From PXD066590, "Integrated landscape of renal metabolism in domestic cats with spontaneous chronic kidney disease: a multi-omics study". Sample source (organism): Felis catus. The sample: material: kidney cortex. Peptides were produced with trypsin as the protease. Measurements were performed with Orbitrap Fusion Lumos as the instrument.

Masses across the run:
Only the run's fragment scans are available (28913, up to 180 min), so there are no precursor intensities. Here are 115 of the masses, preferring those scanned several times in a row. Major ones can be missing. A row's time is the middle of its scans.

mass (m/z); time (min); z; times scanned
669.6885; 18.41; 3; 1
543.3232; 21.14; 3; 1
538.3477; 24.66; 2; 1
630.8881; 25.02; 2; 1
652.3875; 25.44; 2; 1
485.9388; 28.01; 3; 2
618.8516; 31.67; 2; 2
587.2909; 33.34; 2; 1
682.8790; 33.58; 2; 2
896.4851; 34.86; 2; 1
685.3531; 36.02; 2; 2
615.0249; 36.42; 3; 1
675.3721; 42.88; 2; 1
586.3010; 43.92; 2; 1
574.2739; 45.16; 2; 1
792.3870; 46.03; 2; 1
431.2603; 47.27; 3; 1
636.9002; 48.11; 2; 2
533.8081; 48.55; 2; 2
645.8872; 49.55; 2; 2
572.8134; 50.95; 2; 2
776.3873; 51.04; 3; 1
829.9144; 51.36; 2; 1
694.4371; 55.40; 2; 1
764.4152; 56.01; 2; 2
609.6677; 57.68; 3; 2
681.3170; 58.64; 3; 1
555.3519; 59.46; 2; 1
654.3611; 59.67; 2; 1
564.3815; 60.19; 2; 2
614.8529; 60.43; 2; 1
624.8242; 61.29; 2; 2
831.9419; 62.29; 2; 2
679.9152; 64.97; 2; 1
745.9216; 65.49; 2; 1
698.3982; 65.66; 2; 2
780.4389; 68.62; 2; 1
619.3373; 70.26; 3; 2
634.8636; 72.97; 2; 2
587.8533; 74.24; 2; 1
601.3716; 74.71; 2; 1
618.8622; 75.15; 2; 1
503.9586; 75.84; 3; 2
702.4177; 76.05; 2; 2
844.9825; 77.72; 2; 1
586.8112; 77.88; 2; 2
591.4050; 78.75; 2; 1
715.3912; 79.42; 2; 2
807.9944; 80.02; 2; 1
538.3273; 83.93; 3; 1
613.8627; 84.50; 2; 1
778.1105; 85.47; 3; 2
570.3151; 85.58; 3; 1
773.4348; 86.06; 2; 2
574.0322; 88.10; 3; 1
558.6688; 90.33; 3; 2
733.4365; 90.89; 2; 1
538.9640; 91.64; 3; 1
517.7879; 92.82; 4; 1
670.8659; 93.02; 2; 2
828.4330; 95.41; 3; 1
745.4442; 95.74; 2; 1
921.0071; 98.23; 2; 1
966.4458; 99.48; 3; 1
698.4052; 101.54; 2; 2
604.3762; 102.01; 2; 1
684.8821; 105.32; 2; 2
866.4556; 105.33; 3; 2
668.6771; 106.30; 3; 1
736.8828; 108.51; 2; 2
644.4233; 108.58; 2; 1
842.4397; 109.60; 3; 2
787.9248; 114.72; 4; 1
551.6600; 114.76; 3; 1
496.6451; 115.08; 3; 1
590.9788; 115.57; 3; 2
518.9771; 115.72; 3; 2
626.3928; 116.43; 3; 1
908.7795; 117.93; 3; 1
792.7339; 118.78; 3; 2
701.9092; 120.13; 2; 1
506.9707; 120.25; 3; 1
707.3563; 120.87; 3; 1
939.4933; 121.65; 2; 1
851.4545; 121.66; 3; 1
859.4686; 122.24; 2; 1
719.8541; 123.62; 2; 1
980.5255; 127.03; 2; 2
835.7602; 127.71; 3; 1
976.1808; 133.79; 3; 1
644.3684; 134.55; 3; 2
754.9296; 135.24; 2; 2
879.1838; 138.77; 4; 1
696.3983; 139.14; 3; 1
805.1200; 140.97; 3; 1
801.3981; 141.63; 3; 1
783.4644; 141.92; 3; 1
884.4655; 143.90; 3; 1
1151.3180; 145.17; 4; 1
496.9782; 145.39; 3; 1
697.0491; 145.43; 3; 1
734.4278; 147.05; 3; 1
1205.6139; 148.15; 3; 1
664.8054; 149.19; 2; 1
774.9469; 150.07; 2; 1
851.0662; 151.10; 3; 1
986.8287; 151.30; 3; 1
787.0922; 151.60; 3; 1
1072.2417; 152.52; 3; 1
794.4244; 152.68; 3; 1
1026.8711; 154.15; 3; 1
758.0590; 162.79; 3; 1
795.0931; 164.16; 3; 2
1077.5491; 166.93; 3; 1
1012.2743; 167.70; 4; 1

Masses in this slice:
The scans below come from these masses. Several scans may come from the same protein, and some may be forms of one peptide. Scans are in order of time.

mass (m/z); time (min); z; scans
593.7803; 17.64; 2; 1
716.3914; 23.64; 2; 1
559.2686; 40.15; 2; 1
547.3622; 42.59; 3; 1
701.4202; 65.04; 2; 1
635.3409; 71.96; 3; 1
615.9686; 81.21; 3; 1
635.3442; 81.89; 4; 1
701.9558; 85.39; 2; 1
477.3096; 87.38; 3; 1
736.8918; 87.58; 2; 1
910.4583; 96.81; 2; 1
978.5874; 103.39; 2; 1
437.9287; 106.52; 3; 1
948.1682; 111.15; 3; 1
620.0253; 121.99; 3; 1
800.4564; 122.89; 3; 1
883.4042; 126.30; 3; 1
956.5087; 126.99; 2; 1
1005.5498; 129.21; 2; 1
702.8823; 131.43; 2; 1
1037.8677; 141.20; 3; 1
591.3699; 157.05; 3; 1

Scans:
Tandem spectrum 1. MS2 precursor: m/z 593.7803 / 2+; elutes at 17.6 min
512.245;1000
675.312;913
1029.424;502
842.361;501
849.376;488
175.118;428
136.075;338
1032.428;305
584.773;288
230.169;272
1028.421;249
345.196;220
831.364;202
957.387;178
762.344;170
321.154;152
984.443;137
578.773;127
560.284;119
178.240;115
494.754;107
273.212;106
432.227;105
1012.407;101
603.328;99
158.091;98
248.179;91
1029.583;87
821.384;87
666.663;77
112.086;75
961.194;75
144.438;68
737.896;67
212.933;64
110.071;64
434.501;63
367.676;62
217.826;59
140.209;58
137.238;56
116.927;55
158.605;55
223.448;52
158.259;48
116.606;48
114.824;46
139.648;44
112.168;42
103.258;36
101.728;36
Matched peaks: 175.118 [y1+ +R], 512.245 [y4+ +SSY], 842.361 [y7+ +SQD], 345.196 [b1+ +[TMT6plex]-D], 432.227 [b2+ +S], 560.284 [b3+ +Q], 675.312 [b4+ +D], 762.344 [b5+ +S], 849.376 [b6+ +S], 158.091 [y1-NH3+], 321.154 [y2-NH3+], 831.364 [b6-H2O+], 821.384 [a6+], 584.773 [precursor-H2O++], 112.086 [immonium R-NH3], 136.075 [immonium Y], 230.169 [whole tag]
Top candidate: [TMT6plex]-DSQDSSYR (prob. 99%)
Protein: LIM and SH3 domain protein 1 (LASP1, A0ABI8AEI0)

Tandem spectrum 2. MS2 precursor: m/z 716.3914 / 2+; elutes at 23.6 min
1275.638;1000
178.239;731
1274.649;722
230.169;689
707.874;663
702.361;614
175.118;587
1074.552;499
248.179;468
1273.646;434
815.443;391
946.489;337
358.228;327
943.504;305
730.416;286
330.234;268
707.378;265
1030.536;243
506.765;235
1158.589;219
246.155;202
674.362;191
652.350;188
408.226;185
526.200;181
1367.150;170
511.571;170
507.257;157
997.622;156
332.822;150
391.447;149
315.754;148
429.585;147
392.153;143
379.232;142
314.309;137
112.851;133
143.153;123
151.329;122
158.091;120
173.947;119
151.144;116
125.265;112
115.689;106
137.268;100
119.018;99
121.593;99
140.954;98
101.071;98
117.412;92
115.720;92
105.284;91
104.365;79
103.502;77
Matched peaks: 175.118 [y1+ +R], 730.416 [y6+], 946.489 [y8+ +SE], 1074.552 [y9+ +Q], 358.228 [b1+ +[TMT6plex]-Q], 702.361 [b4+ +QSE], 815.443 [b5+ +L], 943.504 [b6+ +Q], 1030.536 [b7+ +S], 1158.589 [b8+ +Q], 158.091 [y1-NH3+], 330.234 [a1+], 674.362 [a4+], 707.378 [precursor-H2O++], 707.874 [precursor-NH3++], 101.071 [immonium Q], 230.169 [whole tag]
Top candidate: [TMT6plex]-QQSELQSQVR (prob. 99%)
Protein: LIM and SH3 domain protein 1 (LASP1, A0ABI8AEI0)

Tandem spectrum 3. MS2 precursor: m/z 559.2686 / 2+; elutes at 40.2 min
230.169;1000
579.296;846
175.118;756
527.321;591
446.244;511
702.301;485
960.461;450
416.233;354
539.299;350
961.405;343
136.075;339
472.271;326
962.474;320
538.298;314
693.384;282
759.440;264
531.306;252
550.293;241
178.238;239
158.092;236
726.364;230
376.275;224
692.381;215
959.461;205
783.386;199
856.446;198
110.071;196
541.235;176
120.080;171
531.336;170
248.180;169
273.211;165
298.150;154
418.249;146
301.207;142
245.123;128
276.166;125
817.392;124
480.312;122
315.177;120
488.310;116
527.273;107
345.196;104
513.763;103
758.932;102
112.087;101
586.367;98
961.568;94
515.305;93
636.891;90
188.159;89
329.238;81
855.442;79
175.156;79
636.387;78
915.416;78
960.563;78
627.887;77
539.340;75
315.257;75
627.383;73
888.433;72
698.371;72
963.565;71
Matched peaks: 175.118 [y1+ +R], 702.301 [y5+], 301.207 [b1+ +[TMT6plex]-A], 416.233 [b2+ +D], 579.296 [b3+ +Y], 726.364 [b4+ +F], 783.386 [b5+ +G], 158.092 [y1-NH3+], 273.211 [a1+], 698.371 [a4+], 112.087 [immonium R-NH3], 120.080 [immonium F], 136.075 [immonium Y], 230.169 [whole tag]
Top candidate: [TMT6plex]-ADYFGC[Carbamidomethyl]R (prob. 99%)
Protein: Laminin subunit alpha 5 (LAMA5, A0ABI7WF80)

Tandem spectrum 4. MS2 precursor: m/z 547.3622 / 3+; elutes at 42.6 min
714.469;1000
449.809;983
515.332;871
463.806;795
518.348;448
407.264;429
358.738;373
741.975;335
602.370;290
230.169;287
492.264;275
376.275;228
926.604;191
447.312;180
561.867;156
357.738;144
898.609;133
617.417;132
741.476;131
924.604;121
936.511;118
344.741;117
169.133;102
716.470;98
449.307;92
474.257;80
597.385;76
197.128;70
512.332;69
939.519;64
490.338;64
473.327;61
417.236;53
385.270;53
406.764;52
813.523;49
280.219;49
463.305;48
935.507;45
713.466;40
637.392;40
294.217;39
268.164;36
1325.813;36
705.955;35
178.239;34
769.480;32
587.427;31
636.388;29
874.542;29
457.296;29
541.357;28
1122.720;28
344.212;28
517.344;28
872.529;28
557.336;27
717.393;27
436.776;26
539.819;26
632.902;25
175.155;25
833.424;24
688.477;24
Matched peaks: 376.275 [y1+ +K[TMT6plex]], 447.312 [y2+ +A], 518.348 [y3+ +A], 617.417 [y4+ +V], 714.469 [y5+ +P], 357.738 [y5++], 924.604 [y7+ +PI], 587.427 [b1+ +[TMT6plex]-K[TMT6plex]], 294.217 [b1++], 716.470 [b2+ +E], 358.738 [b2++], 813.523 [b3+ +P], 407.264 [b3++], 926.604 [b4+ +I], 463.806 [b4++], 512.332 [b5++ +P], 1122.720 [b6+ +V], 561.867 [b6++], 597.385 [b7++ +A], 632.902 [b8++ +A], 688.477 [a2+], 898.609 [a4+], 541.357 [precursor-H2O+++], 169.133 [int(PV-CO)], 197.128 [int(PV)], 268.164 [int(PVA)], 230.169 [whole tag]
Top candidate: [TMT6plex]-K[TMT6plex]EPIPVAAK[TMT6plex] (prob. 99%)
Protein: peptide-methionine (S)-S-oxide reductase (MSRA, A0ABI7ZFZ3)

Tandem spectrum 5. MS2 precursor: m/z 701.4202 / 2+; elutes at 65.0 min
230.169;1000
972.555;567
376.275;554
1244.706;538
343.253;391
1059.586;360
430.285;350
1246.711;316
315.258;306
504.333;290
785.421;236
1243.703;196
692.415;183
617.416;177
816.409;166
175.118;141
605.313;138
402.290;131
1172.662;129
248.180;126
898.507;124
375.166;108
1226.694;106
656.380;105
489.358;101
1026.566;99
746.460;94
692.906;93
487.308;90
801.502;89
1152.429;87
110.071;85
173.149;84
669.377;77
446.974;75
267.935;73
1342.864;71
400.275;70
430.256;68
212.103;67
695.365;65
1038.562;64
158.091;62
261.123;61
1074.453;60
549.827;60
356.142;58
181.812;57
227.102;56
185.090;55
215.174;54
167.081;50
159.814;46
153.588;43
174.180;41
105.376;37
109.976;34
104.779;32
Matched peaks: 376.275 [y1+ +K[TMT6plex]], 504.333 [y2+ +Q], 617.416 [y3+ +I], 746.460 [y4+ +E], 972.555 [y6+ +PE], 1059.586 [y7+ +S], 343.253 [b1+ +[TMT6plex]-L], 430.285 [b2+ +S], 656.380 [b4+ +PE], 785.421 [b5+ +E], 898.507 [b6+ +I], 1026.566 [b7+ +Q], 487.308 [y2-NH3+], 315.258 [a1+], 402.290 [a2+], 692.415 [precursor-H2O++], 692.906 [precursor-NH3++], 167.081 [int(SP-H2O)], 185.090 [int(SP)], 227.102 [int(PE)], 356.142 [int(PEE)], 230.169 [whole tag]
Top candidate: [TMT6plex]-LSPEEIQK[TMT6plex] (prob. 99%)
Protein: Presequence translocase associated motor 16 (PAM16, A0ABI7WI40)

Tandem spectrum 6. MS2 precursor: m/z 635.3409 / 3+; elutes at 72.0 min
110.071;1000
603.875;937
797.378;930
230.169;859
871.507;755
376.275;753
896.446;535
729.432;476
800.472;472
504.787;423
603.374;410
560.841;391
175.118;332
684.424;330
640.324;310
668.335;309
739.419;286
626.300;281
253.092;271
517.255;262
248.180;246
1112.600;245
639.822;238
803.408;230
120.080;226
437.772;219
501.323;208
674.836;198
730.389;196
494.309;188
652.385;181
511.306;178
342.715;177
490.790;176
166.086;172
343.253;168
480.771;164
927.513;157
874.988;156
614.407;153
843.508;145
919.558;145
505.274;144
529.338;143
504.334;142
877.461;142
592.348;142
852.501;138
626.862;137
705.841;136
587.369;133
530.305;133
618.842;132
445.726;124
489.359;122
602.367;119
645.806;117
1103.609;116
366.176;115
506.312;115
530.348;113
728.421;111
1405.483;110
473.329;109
Matched peaks: 175.118 [y1+ +R], 505.274 [y5+], 668.335 [y6+ +Y], 797.378 [y7+ +E], 896.446 [y8+ +V], 517.255 [y9++ +H], 645.806 [y12++ +N[Deamidated]AA], 501.323 [b3+ +[TMT6plex]-GIT], 614.407 [b4+ +I], 729.432 [b5+ +N[Deamidated]], 800.472 [b6+ +A], 871.507 [b7+ +A], 504.787 [b8++ +H], 618.842 [b10++ +VE], 473.329 [a3+], 843.508 [a7+], 366.176 [int(HVE)], 110.071 [immonium H], 230.169 [whole tag]
Top candidate: [TMT6plex]-GITIN[Deamidated]AAHVEYSTAAR (prob. 98%)
Protein: Elongation factor Tu (TUFM, A0ABI7Z494)

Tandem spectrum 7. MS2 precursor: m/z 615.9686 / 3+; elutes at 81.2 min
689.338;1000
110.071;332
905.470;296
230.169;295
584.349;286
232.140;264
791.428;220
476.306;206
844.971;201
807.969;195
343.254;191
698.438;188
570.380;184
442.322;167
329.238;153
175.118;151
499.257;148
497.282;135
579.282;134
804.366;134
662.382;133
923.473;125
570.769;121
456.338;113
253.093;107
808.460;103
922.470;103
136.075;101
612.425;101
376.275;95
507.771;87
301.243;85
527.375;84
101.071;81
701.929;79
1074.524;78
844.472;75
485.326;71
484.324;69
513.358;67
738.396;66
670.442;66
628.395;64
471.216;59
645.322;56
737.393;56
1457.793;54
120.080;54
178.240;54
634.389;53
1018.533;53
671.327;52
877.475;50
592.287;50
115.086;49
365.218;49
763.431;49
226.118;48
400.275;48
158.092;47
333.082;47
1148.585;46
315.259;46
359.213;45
Matched peaks: 175.118 [y1+ +R], 592.287 [y5+], 689.338 [y6+ +P], 804.366 [y7+ +D], 471.216 [y8++ +H], 329.238 [b1+ +[TMT6plex]-V], 476.306 [b2+ +F], 662.382 [b3+ +W], 791.428 [b4+ +E], 905.470 [b5+ +N], 579.282 [b7++ +HD], 158.092 [y1-NH3+], 671.327 [y6-H2O+], 570.769 [b7-NH3++], 301.243 [a1+], 634.389 [a3+], 763.431 [a4+], 877.475 [a5+], 253.093 [int(HD)], 101.071 [immonium Q], 110.071 [immonium H], 120.080 [immonium F], 230.169 [whole tag]
Top candidate: [TMT6plex]-VFWENHDPTQGMR (prob. 99%)
Protein: peptide-methionine (S)-S-oxide reductase (MSRA, A0ABI7ZFZ3)

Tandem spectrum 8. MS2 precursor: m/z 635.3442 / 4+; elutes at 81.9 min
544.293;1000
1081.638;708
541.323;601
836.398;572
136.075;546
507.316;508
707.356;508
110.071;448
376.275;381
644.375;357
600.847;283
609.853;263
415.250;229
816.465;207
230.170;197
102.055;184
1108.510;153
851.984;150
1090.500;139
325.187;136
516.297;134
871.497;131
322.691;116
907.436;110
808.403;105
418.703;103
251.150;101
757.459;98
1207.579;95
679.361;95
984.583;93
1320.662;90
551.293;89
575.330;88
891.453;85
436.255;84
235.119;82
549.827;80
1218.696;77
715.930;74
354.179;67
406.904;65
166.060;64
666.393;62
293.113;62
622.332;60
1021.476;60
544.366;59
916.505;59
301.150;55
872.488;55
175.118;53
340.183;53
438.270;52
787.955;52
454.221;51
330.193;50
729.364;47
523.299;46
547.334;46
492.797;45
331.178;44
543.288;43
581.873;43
Matched peaks: 376.275 [y1+ +K[TMT6plex]], 507.316 [y2+ +M], 644.375 [y3+ +H], 322.691 [y3++], 757.459 [y4+ +L], 871.497 [y5+ +N], 436.255 [y5++], 984.583 [y6+ +L], 492.797 [y6++], 1081.638 [y7+ +P], 541.323 [y7++], 1218.696 [y8+ +H], 609.853 [y8++], 406.904 [y8+++], 666.393 [y9++ +I], 715.930 [y10++ +V], 787.955 [y12++ +GS], 816.465 [y13++ +G], 851.984 [y14++ +A], 916.505 [y15++ +E], 415.250 [b2+ +[TMT6plex]-GQ], 544.293 [b3+ +E], 707.356 [b4+ +Y], 836.398 [b5+ +E], 907.436 [b6+ +A], 1021.476 [b8+ +GG], 1108.510 [b9+ +S], 1207.579 [b10+ +V], 1320.662 [b11+ +I], 729.364 [b12++ +H], 891.453 [b15++ +PLN], 1090.500 [b9-H2O+], 516.297 [a3+], 679.361 [a4+], 808.403 [a5+], 235.119 [int(HP)], 251.150 [int(IH)], 293.113 [int(EY)], 301.150 [int(GGSV)], 325.187 [int(PLN)], 438.270 [int(PLNL)], 575.330 [int(PLNLH)], 102.055 [immonium E], 110.071 [immonium H], 136.075 [immonium Y], 230.170 [whole tag]
Top candidate: [TMT6plex]-GQEYEAGGSVIHPLNLHMK[TMT6plex] (prob. 99%)
Protein: Prenylcysteine oxidase 1 (PCYOX1, A0ABI7X930)

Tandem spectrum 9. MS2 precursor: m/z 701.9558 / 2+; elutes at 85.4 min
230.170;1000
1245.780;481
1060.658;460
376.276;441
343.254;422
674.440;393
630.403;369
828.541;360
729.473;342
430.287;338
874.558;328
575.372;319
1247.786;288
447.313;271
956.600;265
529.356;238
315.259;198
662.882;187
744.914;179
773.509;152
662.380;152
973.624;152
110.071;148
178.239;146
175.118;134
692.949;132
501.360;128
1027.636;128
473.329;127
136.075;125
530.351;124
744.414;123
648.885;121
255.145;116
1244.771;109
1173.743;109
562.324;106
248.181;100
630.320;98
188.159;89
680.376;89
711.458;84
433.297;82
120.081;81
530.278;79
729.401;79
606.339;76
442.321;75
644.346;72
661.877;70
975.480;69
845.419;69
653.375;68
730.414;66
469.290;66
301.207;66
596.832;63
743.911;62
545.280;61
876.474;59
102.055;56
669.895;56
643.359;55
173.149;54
Matched peaks: 376.276 [y1+ +K[TMT6plex]], 447.313 [y2+ +A], 575.372 [y3+ +Q], 674.440 [y4+ +V], 773.509 [y5+ +V], 874.558 [y6+ +T], 973.624 [y7+ +V], 1060.658 [y8+ +S], 343.254 [b1+ +[TMT6plex]-L], 430.287 [b2+ +S], 529.356 [b3+ +V], 630.403 [b4+ +T], 729.473 [b5+ +V], 828.541 [b6+ +V], 956.600 [b7+ +Q], 1027.636 [b8+ +A], 711.458 [b5-H2O+], 315.259 [a1+], 501.360 [a3+], 692.949 [precursor-H2O++], 230.170 [whole tag]
Top candidate: [TMT6plex]-LSVTVVQAK[TMT6plex] (prob. 99%)
Protein: Toll interacting protein (TOLLIP, A0ABI7W756)

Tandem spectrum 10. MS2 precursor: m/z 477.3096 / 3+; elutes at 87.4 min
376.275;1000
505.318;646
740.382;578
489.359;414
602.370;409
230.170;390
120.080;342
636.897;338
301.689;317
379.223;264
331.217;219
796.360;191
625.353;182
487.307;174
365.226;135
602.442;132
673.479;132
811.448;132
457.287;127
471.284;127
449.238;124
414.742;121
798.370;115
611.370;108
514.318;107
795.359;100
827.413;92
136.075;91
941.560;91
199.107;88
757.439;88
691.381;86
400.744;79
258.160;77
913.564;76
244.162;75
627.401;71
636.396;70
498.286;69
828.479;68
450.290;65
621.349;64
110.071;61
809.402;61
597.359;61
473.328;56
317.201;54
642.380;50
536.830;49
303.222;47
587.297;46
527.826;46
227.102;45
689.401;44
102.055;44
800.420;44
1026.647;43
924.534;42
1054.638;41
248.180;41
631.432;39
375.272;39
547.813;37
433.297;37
Matched peaks: 376.275 [y1+ +K[TMT6plex]], 489.359 [y2+ +L], 602.442 [y3+ +L], 673.479 [y4+ +A], 258.160 [b2++ +[TMT6plex]-RE], 757.439 [b4+ +LE], 379.223 [b4++], 828.479 [b5+ +A], 414.742 [b5++], 941.560 [b6+ +L], 471.284 [b6++], 1054.638 [b7+ +L], 527.826 [b7++], 1026.647 [y7-H2O+], 514.318 [y7-NH3++], 498.286 [b2-NH3+], 611.370 [b3-NH3+], 811.448 [b5-NH3+], 924.534 [b6-NH3+], 913.564 [a6+], 102.055 [immonium E], 230.170 [whole tag]
Top candidate: [TMT6plex]-RELEALLK[TMT6plex] (prob. 99%)
Protein: Dihydroorotate dehydrogenase (quinone), mitochondrial (DHODH, A0ABI7WE79)

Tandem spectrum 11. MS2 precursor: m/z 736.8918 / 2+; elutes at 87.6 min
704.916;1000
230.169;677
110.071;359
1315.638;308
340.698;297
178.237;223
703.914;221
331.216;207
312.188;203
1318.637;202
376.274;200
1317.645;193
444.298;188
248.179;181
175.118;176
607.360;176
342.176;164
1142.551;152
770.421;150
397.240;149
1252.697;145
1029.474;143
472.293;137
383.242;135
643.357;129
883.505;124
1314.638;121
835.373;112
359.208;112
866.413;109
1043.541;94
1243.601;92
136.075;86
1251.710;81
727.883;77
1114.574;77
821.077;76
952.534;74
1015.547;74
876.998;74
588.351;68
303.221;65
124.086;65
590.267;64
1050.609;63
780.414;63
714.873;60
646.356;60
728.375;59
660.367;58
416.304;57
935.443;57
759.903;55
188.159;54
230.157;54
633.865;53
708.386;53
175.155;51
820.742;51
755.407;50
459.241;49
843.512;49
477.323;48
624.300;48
Matched peaks: 175.118 [y1+ +R], 590.267 [y5+], 866.413 [y7+ +YL], 1029.474 [y8+ +Y], 1142.551 [y9+ +I], 331.216 [b1+ +[TMT6plex]-T], 444.298 [b2+ +I], 607.360 [b3+ +Y], 770.421 [b4+ +Y], 883.505 [b5+ +L], 1043.541 [b6+ +C[Carbamidomethyl]], 1114.574 [b7+ +A], 342.176 [y3-NH3+], 303.221 [a1+], 416.304 [a2+], 1015.547 [a6+], 727.883 [precursor-H2O++], 728.375 [precursor-NH3++], 136.075 [immonium Y], 230.169 [whole tag]
Top candidate: [TMT6plex]-TIYYLC[Carbamidomethyl]APSR (prob. 99%)
Protein: Histidine kinase/HSP90-like ATPase domain-containing protein (TRAP1, A0ABI7WSF0)

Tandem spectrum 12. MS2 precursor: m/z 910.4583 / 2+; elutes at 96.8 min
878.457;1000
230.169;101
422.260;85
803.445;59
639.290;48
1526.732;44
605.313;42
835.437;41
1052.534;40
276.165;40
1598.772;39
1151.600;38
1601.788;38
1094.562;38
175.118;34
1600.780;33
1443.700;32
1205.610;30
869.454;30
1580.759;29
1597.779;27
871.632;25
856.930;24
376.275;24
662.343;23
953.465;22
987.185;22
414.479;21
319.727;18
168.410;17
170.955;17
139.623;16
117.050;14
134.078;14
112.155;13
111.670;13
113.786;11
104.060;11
Matched peaks: 175.118 [y1+ +R], 276.165 [y2+ +T], 662.343 [y6+], 953.465 [y8+ +YQ], 1052.534 [y9+ +V], 1151.600 [y10+ +V], 1443.700 [y12+ +YE], 605.313 [b3-CH4SO+], 803.445 [b5-CH4SO+], 1094.562 [b7-CH4SO+], 1526.732 [b11-H2O+], 878.457 [precursor-CH4SO++], 230.169 [whole tag]
Top candidate: [TMT6plex]-M[Oxidation]YEVVYQIGSETR (prob. 90%)
Protein: Prenylcysteine oxidase 1 (PCYOX1, A0ABI7X930)

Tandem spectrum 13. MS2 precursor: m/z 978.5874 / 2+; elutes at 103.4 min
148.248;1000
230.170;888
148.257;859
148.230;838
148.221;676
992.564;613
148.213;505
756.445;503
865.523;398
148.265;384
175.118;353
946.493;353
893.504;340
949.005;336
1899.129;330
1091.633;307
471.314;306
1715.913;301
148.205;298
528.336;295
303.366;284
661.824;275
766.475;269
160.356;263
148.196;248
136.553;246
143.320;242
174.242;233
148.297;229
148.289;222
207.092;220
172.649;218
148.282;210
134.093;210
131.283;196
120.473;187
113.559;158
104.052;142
Matched peaks: 766.475 [y4+], 865.523 [y5+ +V], 471.314 [b2+ +[TMT6plex]-QI], 528.336 [b3+ +G], 756.445 [b5+ +VE], 893.504 [b6+ +H], 992.564 [b7+ +V], 1091.633 [b8+ +V], 230.170 [whole tag]
Top candidate: [TMT6plex]-QIGVEHVVVYINK[TMT6plex] (prob. 99%)
Protein: Elongation factor Tu (TUFM, A0ABI7Z494)

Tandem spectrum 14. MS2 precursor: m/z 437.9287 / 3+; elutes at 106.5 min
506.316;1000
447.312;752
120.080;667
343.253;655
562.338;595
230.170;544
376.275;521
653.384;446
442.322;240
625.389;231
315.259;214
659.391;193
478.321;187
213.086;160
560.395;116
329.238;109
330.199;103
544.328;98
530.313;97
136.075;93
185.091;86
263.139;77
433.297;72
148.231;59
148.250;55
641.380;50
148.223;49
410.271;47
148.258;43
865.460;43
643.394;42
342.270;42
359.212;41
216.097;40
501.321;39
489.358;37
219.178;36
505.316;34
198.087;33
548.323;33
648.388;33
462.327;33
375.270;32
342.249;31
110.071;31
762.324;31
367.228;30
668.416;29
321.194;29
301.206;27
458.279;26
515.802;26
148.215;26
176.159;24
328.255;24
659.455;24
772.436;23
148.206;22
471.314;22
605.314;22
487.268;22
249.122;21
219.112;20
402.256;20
Matched peaks: 376.275 [y1+ +K[TMT6plex]], 447.312 [y2+ +A], 562.338 [y3+ +D], 659.391 [y4+ +P], 330.199 [y4++], 343.253 [b1+ +[TMT6plex]-I], 506.316 [b2+ +Y], 653.384 [b3+ +F], 865.460 [b5+ +PD], 544.328 [y3-H2O+], 641.380 [y4-H2O+], 321.194 [y4-H2O++], 315.259 [a1+], 478.321 [a2+], 625.389 [a3+], 185.091 [int(PD-CO)], 213.086 [int(PD)], 120.080 [immonium F], 136.075 [immonium Y], 230.170 [whole tag]
Top candidate: [TMT6plex]-IYFPDAK[TMT6plex] (prob. 99%)
Protein: Acyl-coenzyme A thioesterase THEM4 (THEM4, A0ABI7ZEE3)

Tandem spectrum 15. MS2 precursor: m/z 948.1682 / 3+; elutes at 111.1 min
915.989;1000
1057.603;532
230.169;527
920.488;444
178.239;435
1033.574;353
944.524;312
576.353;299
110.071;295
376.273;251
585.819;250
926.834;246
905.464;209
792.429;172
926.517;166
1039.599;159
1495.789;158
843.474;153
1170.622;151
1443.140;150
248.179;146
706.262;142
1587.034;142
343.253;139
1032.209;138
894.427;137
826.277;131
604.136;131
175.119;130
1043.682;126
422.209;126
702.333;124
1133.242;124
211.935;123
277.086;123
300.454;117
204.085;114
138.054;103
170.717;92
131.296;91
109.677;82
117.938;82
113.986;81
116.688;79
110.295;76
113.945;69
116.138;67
Matched peaks: 376.273 [y1+ +K[TMT6plex]], 576.353 [y3+ +AE], 792.429 [y5+ +TD], 920.488 [y6+ +Q], 1033.574 [y7+ +L], 1170.622 [y8+ +H], 585.819 [y8++], 343.253 [b1+ +[TMT6plex]-L], 843.474 [b6+], 944.524 [b7+ +T], 1057.603 [b8+ +L], 905.464 [b14++], 1495.789 [y11-CH4SO+], 926.517 [b7-H2O+], 1039.599 [b8-H2O+], 926.834 [precursor-CH4SO+++], 277.086 [int(EM[Oxidation])], 110.071 [immonium H], 230.169 [whole tag]
Top candidate: [TMT6plex]-LVSEGQTLPEM[Oxidation]EIHLQTDAEK[TMT6plex] (prob. 99%)
Protein: Histidine kinase/HSP90-like ATPase domain-containing protein (TRAP1, A0ABI7WSF0)

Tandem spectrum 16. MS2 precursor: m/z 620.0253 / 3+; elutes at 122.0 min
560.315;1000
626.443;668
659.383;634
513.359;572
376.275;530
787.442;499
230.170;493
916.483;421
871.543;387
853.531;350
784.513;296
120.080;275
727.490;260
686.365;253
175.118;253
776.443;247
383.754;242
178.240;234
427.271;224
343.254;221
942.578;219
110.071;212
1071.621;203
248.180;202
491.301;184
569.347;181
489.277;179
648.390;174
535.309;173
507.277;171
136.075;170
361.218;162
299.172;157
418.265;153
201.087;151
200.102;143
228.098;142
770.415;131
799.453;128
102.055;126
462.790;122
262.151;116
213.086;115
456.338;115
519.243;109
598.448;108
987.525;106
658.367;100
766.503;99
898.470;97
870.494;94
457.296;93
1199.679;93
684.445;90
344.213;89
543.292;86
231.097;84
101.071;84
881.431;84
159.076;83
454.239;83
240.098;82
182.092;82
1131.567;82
Matched peaks: 175.118 [y1+ +R], 262.151 [y2+ +S], 361.218 [y3+ +V], 489.277 [y4+ +Q], 560.315 [y5+ +A], 659.383 [y6+ +V], 787.442 [y7+ +Q], 916.483 [y8+ +E], 987.525 [y9+ +A], 1131.567 [y11+ +GS], 343.254 [b1+ +[TMT6plex]-L], 456.338 [b2+ +L], 513.359 [b3+ +G], 626.443 [b4+ +L], 727.490 [b5+ +T], 784.513 [b6+ +G], 871.543 [b7+ +S], 942.578 [b8+ +A], 1071.621 [b9+ +E], 1199.679 [b10+ +Q], 543.292 [y5-NH3+], 770.415 [y7-NH3+], 898.470 [y8-H2O+], 766.503 [b6-H2O+], 853.531 [b7-H2O+], 598.448 [a4+], 159.076 [int(TG)], 200.102 [int(AQ)], 201.087 [int(AE)], 299.172 [int(QVA)], 101.071 [immonium Q], 102.055 [immonium E], 230.170 [whole tag]
Top candidate: [TMT6plex]-LLGLTGSAEQVAQVSR (prob. 99%)
Protein: Thioredoxin domain-containing protein (SCO2, A0ABI7Z6C7)

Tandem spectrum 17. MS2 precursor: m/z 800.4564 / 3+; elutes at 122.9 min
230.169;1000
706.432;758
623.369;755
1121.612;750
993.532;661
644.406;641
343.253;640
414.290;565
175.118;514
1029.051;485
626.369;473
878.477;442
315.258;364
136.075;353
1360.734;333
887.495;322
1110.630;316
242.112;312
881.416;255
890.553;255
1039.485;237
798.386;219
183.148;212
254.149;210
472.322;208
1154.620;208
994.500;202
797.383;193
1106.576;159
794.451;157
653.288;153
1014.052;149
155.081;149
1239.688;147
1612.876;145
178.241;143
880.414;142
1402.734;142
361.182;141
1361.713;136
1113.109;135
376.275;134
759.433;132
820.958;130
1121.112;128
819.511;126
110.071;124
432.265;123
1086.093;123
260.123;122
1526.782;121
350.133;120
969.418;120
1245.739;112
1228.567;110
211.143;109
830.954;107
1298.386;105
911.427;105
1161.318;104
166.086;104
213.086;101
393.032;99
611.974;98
Matched peaks: 175.118 [y1+ +R], 644.406 [y6+], 759.433 [y7+ +D], 1245.739 [y9+ +K[TMT6plex]E], 623.369 [y9++], 830.954 [y13++], 887.495 [y14++ +L], 993.532 [y16++ +PD], 1029.051 [y17++ +A], 343.253 [b1+ +[TMT6plex]-I], 414.290 [b2+ +A], 626.369 [b4+ +PD], 1154.620 [b9+], 820.958 [b11++ +K[TMT6plex]E], 878.477 [b12++ +D], 1014.052 [b15++ +IAS], 315.258 [a1+], 794.451 [precursor-H2O+++], 213.086 [int(PD)], 230.169 [whole tag]
Top candidate: [TMT6plex]-IAPDLTAQDK[TMT6plex]EDIASVVR (prob. 99%)
Protein: Dihydroorotate dehydrogenase (quinone), mitochondrial (DHODH, A0ABI7WE79)

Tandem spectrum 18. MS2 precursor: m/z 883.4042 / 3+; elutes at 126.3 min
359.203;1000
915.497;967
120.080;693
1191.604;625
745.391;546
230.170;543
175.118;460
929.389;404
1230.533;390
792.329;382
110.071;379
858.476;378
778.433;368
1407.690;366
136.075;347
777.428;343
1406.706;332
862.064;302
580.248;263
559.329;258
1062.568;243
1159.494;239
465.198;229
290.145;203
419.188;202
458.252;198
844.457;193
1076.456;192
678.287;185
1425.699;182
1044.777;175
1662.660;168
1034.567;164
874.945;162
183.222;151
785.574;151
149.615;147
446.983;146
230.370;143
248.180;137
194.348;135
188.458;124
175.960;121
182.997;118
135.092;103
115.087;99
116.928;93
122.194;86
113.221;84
Matched peaks: 175.118 [y1+ +R], 290.145 [y2+ +D], 419.188 [y3+ +E], 678.287 [y5+ +C[Carbamidomethyl]V], 792.329 [y6+ +N], 929.389 [y7+ +H], 465.198 [y7++], 1076.456 [y8+ +F], 559.329 [b3+ +[TMT6plex]-SLE], 745.391 [b5+ +EG], 858.476 [b6+ +L], 915.497 [b7+ +G], 1062.568 [b8+ +F], 1191.604 [b9+ +E], 1425.699 [b11+ +YA], 1159.494 [y9-CH4SO+], 1230.533 [y10-CH4SO+], 1407.690 [b11-H2O+], 1034.567 [a8+], 862.064 [precursor-CH4SO+++], 110.071 [immonium H], 120.080 [immonium F], 136.075 [immonium Y], 230.170 [whole tag]
Top candidate: [TMT6plex]-SLEEGLGFEYAM[Oxidation]FHNC[Carbamidomethyl]VEDR (prob. 99%)
Protein: Acyl-coenzyme A thioesterase THEM4 (THEM4, A0ABI7ZEE3)

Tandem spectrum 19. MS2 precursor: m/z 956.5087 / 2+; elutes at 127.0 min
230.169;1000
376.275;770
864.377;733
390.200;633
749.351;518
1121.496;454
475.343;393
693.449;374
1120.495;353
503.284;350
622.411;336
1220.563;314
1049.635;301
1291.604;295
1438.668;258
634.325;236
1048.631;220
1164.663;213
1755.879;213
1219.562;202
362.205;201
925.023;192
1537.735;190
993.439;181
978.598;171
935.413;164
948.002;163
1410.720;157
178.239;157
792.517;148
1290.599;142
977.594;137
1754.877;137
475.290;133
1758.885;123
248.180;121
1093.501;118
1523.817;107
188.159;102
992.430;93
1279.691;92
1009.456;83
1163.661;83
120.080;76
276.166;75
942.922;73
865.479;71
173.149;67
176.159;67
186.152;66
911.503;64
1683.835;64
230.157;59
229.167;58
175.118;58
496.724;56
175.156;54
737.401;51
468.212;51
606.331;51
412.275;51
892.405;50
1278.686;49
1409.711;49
Matched peaks: 376.275 [y1+ +K[TMT6plex]], 475.343 [y2+ +V], 622.411 [y3+ +F], 693.449 [y4+ +A], 792.517 [y5+ +V], 977.594 [y7+ +GQ], 1048.631 [y8+ +A], 1163.661 [y9+ +D], 1278.686 [y10+ +D], 390.200 [b1+ +[TMT6plex]-C[Carbamidomethyl]], 503.284 [b2+ +L], 634.325 [b3+ +M], 749.351 [b4+ +D], 864.377 [b5+ +D], 935.413 [b6+ +A], 992.430 [b7+ +G], 1120.495 [b8+ +Q], 1219.562 [b9+ +V], 1290.599 [b10+ +A], 362.205 [a1+], 475.290 [a2+], 606.331 [a3+], 120.080 [immonium F], 230.169 [whole tag], 1121.496 [b8+ isotope]
Top candidate: [TMT6plex]-C[Carbamidomethyl]LMDDAGQVAFVK[TMT6plex] (prob. 99%)
Protein: Serotransferrin (TF, A0ABI7XZV6)

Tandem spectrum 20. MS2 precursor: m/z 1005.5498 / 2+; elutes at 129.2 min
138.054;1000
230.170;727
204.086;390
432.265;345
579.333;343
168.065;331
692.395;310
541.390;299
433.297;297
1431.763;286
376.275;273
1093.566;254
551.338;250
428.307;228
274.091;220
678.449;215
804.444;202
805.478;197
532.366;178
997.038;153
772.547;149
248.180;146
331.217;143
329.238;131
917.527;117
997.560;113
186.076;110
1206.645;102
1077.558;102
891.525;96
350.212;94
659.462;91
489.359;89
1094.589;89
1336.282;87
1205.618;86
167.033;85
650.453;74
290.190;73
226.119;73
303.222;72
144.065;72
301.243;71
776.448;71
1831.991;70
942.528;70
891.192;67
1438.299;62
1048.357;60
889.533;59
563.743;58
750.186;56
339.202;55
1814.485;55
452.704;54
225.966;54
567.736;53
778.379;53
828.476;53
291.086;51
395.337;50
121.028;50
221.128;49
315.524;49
Matched peaks: 376.275 [y1+ +K[TMT6plex]], 433.297 [y2+ +G], 532.366 [y3+ +V], 692.395 [y4+ +C[Carbamidomethyl]], 805.478 [y5+ +L], 1093.566 [y7+ +C[Carbamidomethyl]Q], 1206.645 [y8+ +L], 1431.763 [y10+ +PQ], 331.217 [b1+ +[TMT6plex]-T], 432.265 [b2+ +T], 579.333 [b3+ +F], 804.444 [b5+ +PQ], 917.527 [b6+ +L], 1077.558 [b7+ +C[Carbamidomethyl]], 1205.618 [b8+ +Q], 303.222 [a1+], 551.338 [a3+], 776.448 [a5+], 889.533 [a6+], 997.038 [precursor-NH3++], 339.202 [int(PQL)], 230.170 [whole tag]
Top candidate: [TMT6plex]-TTFPQLC[Carbamidomethyl]QLC[Carbamidomethyl]VGK[TMT6plex] (prob. 99%)
Protein: Serotransferrin (TF, A0ABI7XZV6)

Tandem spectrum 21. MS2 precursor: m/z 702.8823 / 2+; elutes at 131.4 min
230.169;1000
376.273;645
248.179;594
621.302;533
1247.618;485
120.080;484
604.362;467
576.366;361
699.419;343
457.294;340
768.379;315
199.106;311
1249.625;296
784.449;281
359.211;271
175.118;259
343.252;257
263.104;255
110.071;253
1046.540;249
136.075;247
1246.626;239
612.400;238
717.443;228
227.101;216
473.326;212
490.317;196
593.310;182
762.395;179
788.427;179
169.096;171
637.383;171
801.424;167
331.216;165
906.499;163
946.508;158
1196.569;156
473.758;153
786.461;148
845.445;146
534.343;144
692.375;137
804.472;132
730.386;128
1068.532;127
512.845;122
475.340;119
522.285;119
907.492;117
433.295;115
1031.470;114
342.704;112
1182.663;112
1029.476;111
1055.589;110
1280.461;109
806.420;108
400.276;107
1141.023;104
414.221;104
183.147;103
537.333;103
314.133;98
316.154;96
Matched peaks: 376.273 [y1+ +K[TMT6plex]], 490.317 [y2+ +N], 637.383 [y3+ +F], 784.449 [y4+ +F], 1046.540 [y6+ +FD], 359.211 [b1+ +[TMT6plex]-E], 621.302 [b3+ +FD], 768.379 [b4+ +F], 1029.476 [b6+ +FN], 331.216 [a1+], 593.310 [a3+], 120.080 [immonium F], 230.169 [whole tag]
Top candidate: [TMT6plex]-EFDFFNK[TMT6plex] (prob. 98%)
Protein: 1-phosphatidylinositol 4-kinase (PI4KA, A0ABI8ADM1)

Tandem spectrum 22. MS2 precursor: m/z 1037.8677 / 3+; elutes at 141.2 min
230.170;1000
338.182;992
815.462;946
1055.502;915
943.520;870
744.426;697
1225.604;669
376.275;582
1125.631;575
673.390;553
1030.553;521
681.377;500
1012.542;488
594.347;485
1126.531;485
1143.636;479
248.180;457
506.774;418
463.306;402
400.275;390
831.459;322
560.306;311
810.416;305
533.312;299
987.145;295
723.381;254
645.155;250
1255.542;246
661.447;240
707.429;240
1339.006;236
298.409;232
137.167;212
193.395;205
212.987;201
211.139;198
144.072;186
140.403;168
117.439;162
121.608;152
Matched peaks: 376.275 [y1+ +K[TMT6plex]], 463.306 [y2+ +S], 594.347 [y3+ +M], 681.377 [y4+ +S], 810.416 [y5+ +E], 1055.502 [y8+ +GGM], 1126.531 [y9+ +A], 1225.604 [y10+ +V], 400.275 [b2+ +[TMT6plex]-AV], 560.306 [b3+ +C[Carbamidomethyl]], 673.390 [b4+ +L], 744.426 [b5+ +A], 815.462 [b6+ +A], 943.520 [b7+ +Q], 1030.553 [b8+ +S], 1143.636 [b9+ +I], 1012.542 [b8-H2O+], 1125.631 [b9-H2O+], 230.170 [whole tag]
Top candidate: [TMT6plex]-AVC[Carbamidomethyl]LAAQSIGTGDSNIVVAGGMESMSK[TMT6plex] (prob. 99%)
Protein: Acetyl-CoA acetyltransferase 2 (HMGCLL1, A0ABI7Z4M2)

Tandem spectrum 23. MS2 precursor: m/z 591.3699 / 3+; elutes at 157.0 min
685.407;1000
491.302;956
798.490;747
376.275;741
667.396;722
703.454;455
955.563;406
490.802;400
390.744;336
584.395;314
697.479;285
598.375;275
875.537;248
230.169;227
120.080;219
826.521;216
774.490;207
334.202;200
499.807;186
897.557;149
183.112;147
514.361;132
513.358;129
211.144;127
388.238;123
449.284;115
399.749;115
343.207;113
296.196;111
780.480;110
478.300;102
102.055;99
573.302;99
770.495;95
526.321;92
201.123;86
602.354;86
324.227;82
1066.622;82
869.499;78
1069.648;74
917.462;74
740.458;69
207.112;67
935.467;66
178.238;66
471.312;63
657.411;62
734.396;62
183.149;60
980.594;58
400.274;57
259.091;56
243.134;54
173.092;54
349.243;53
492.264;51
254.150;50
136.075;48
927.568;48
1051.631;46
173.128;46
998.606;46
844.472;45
Matched peaks: 376.275 [y1+ +K[TMT6plex]], 491.302 [y2+ +D], 703.454 [y4+ +LV], 774.490 [y5+ +A], 875.537 [y6+ +T], 388.238 [b2+ +[TMT6plex]-AS], 598.375 [b4+ +PL], 685.407 [b5+ +S], 798.490 [b6+ +I], 897.557 [b7+ +V], 998.606 [b8+ +T], 1069.648 [b9+ +A], 667.396 [b5-H2O+], 780.480 [b6-H2O+], 980.594 [b8-H2O+], 1051.631 [b9-H2O+], 657.411 [a5+], 770.495 [a6+], 173.092 [int(TA)], 173.128 [int(LS-CO)], 183.112 [int(LS-H2O)], 183.149 [int(PL-CO)], 201.123 [int(LS)], 211.144 [int(PL)], 230.169 [whole tag]
Top candidate: [TMT6plex]-ASPLSIVTALVDK[TMT6plex] (prob. 99%)
Protein: HotDog ACOT-type domain-containing protein (ACOT9, A0ABI7VY20)

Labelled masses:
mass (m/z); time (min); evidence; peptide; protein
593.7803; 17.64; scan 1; [TMT6plex]-DSQDSSYR; LASP1
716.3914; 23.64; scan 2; [TMT6plex]-QQSELQSQVR; LASP1
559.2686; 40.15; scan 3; [TMT6plex]-ADYFGC[Carbamidomethyl]R; LAMA5
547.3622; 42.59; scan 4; [TMT6plex]-K[TMT6plex]EPIPVAAK[TMT6plex]; MSRA
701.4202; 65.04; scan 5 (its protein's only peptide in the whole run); [TMT6plex]-LSPEEIQK[TMT6plex]; PAM16 (rests on one peptide)
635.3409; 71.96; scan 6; [TMT6plex]-GITIN[Deamidated]AAHVEYSTAAR; TUFM
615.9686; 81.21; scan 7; [TMT6plex]-VFWENHDPTQGMR; MSRA
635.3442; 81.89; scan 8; [TMT6plex]-GQEYEAGGSVIHPLNLHMK[TMT6plex]; PCYOX1
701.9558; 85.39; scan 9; [TMT6plex]-LSVTVVQAK[TMT6plex]; TOLLIP
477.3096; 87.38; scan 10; [TMT6plex]-RELEALLK[TMT6plex]; DHODH
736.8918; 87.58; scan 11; [TMT6plex]-TIYYLC[Carbamidomethyl]APSR; TRAP1
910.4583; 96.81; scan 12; [TMT6plex]-M[Oxidation]YEVVYQIGSETR; PCYOX1
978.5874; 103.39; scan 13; [TMT6plex]-QIGVEHVVVYINK[TMT6plex]; TUFM
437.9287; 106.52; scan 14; [TMT6plex]-IYFPDAK[TMT6plex]; THEM4
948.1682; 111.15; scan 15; [TMT6plex]-LVSEGQTLPEM[Oxidation]EIHLQTDAEK[TMT6plex]; TRAP1
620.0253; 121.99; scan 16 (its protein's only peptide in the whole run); [TMT6plex]-LLGLTGSAEQVAQVSR; SCO2 (rests on one peptide)
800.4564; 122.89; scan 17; [TMT6plex]-IAPDLTAQDK[TMT6plex]EDIASVVR; DHODH
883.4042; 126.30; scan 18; [TMT6plex]-SLEEGLGFEYAM[Oxidation]FHNC[Carbamidomethyl]VEDR; THEM4
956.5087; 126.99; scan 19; [TMT6plex]-C[Carbamidomethyl]LMDDAGQVAFVK[TMT6plex]; Serotransferrin (A0ABI7XZV6)
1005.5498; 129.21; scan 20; [TMT6plex]-TTFPQLC[Carbamidomethyl]QLC[Carbamidomethyl]VGK[TMT6plex]; Serotransferrin (A0ABI7XZV6)
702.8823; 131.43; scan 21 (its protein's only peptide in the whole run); [TMT6plex]-EFDFFNK[TMT6plex]; PI4KA (rests on one peptide)
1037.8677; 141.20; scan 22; [TMT6plex]-AVC[Carbamidomethyl]LAAQSIGTGDSNIVVAGGMESMSK[TMT6plex]; HMGCLL1
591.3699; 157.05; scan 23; [TMT6plex]-ASPLSIVTALVDK[TMT6plex]; ACOT9

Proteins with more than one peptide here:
- Scans 1 and 2: 2 peptides of LIM and SH3 domain protein 1 (LASP1, A0ABI8AEI0). These scans cover residues 76-85 and 145-152 of its 261 residues.
- Scans 4 and 7: 2 peptides of peptide-methionine (S)-S-oxide reductase (MSRA, A0ABI7ZFZ3). These scans cover residues 39-47 and 134-146 of its 246 residues.
- Scans 6 and 13: 2 peptides of Elongation factor Tu (TUFM, A0ABI7Z494). These scans cover residues 376-391 and 441-453 of its 723 residues.
- Scans 8 and 12: 2 peptides of Prenylcysteine oxidase 1 (PCYOX1, A0ABI7X930). These scans cover residues 131-149 and 341-353 of its 554 residues.
- Scans 10 and 17: 2 peptides of Dihydroorotate dehydrogenase (quinone), mitochondrial (DHODH, A0ABI7WE79). These scans cover residues 255-272 and 371-378 of its 446 residues.
- Scans 11 and 15: 2 peptides of Histidine kinase/HSP90-like ATPase domain-containing protein (TRAP1, A0ABI7WSF0). These scans cover residues 145-165 and 510-519 of its 718 residues.
- Scans 14 and 18: 2 peptides of Acyl-coenzyme A thioesterase THEM4 (THEM4, A0ABI7ZEE3). These scans cover residues 135-141 and 156-175 of its 282 residues.
- Scans 19 and 20: 2 peptides of Serotransferrin (TF, A0ABI7XZV6). These scans cover residues 184-196 and 218-230 of its 708 residues.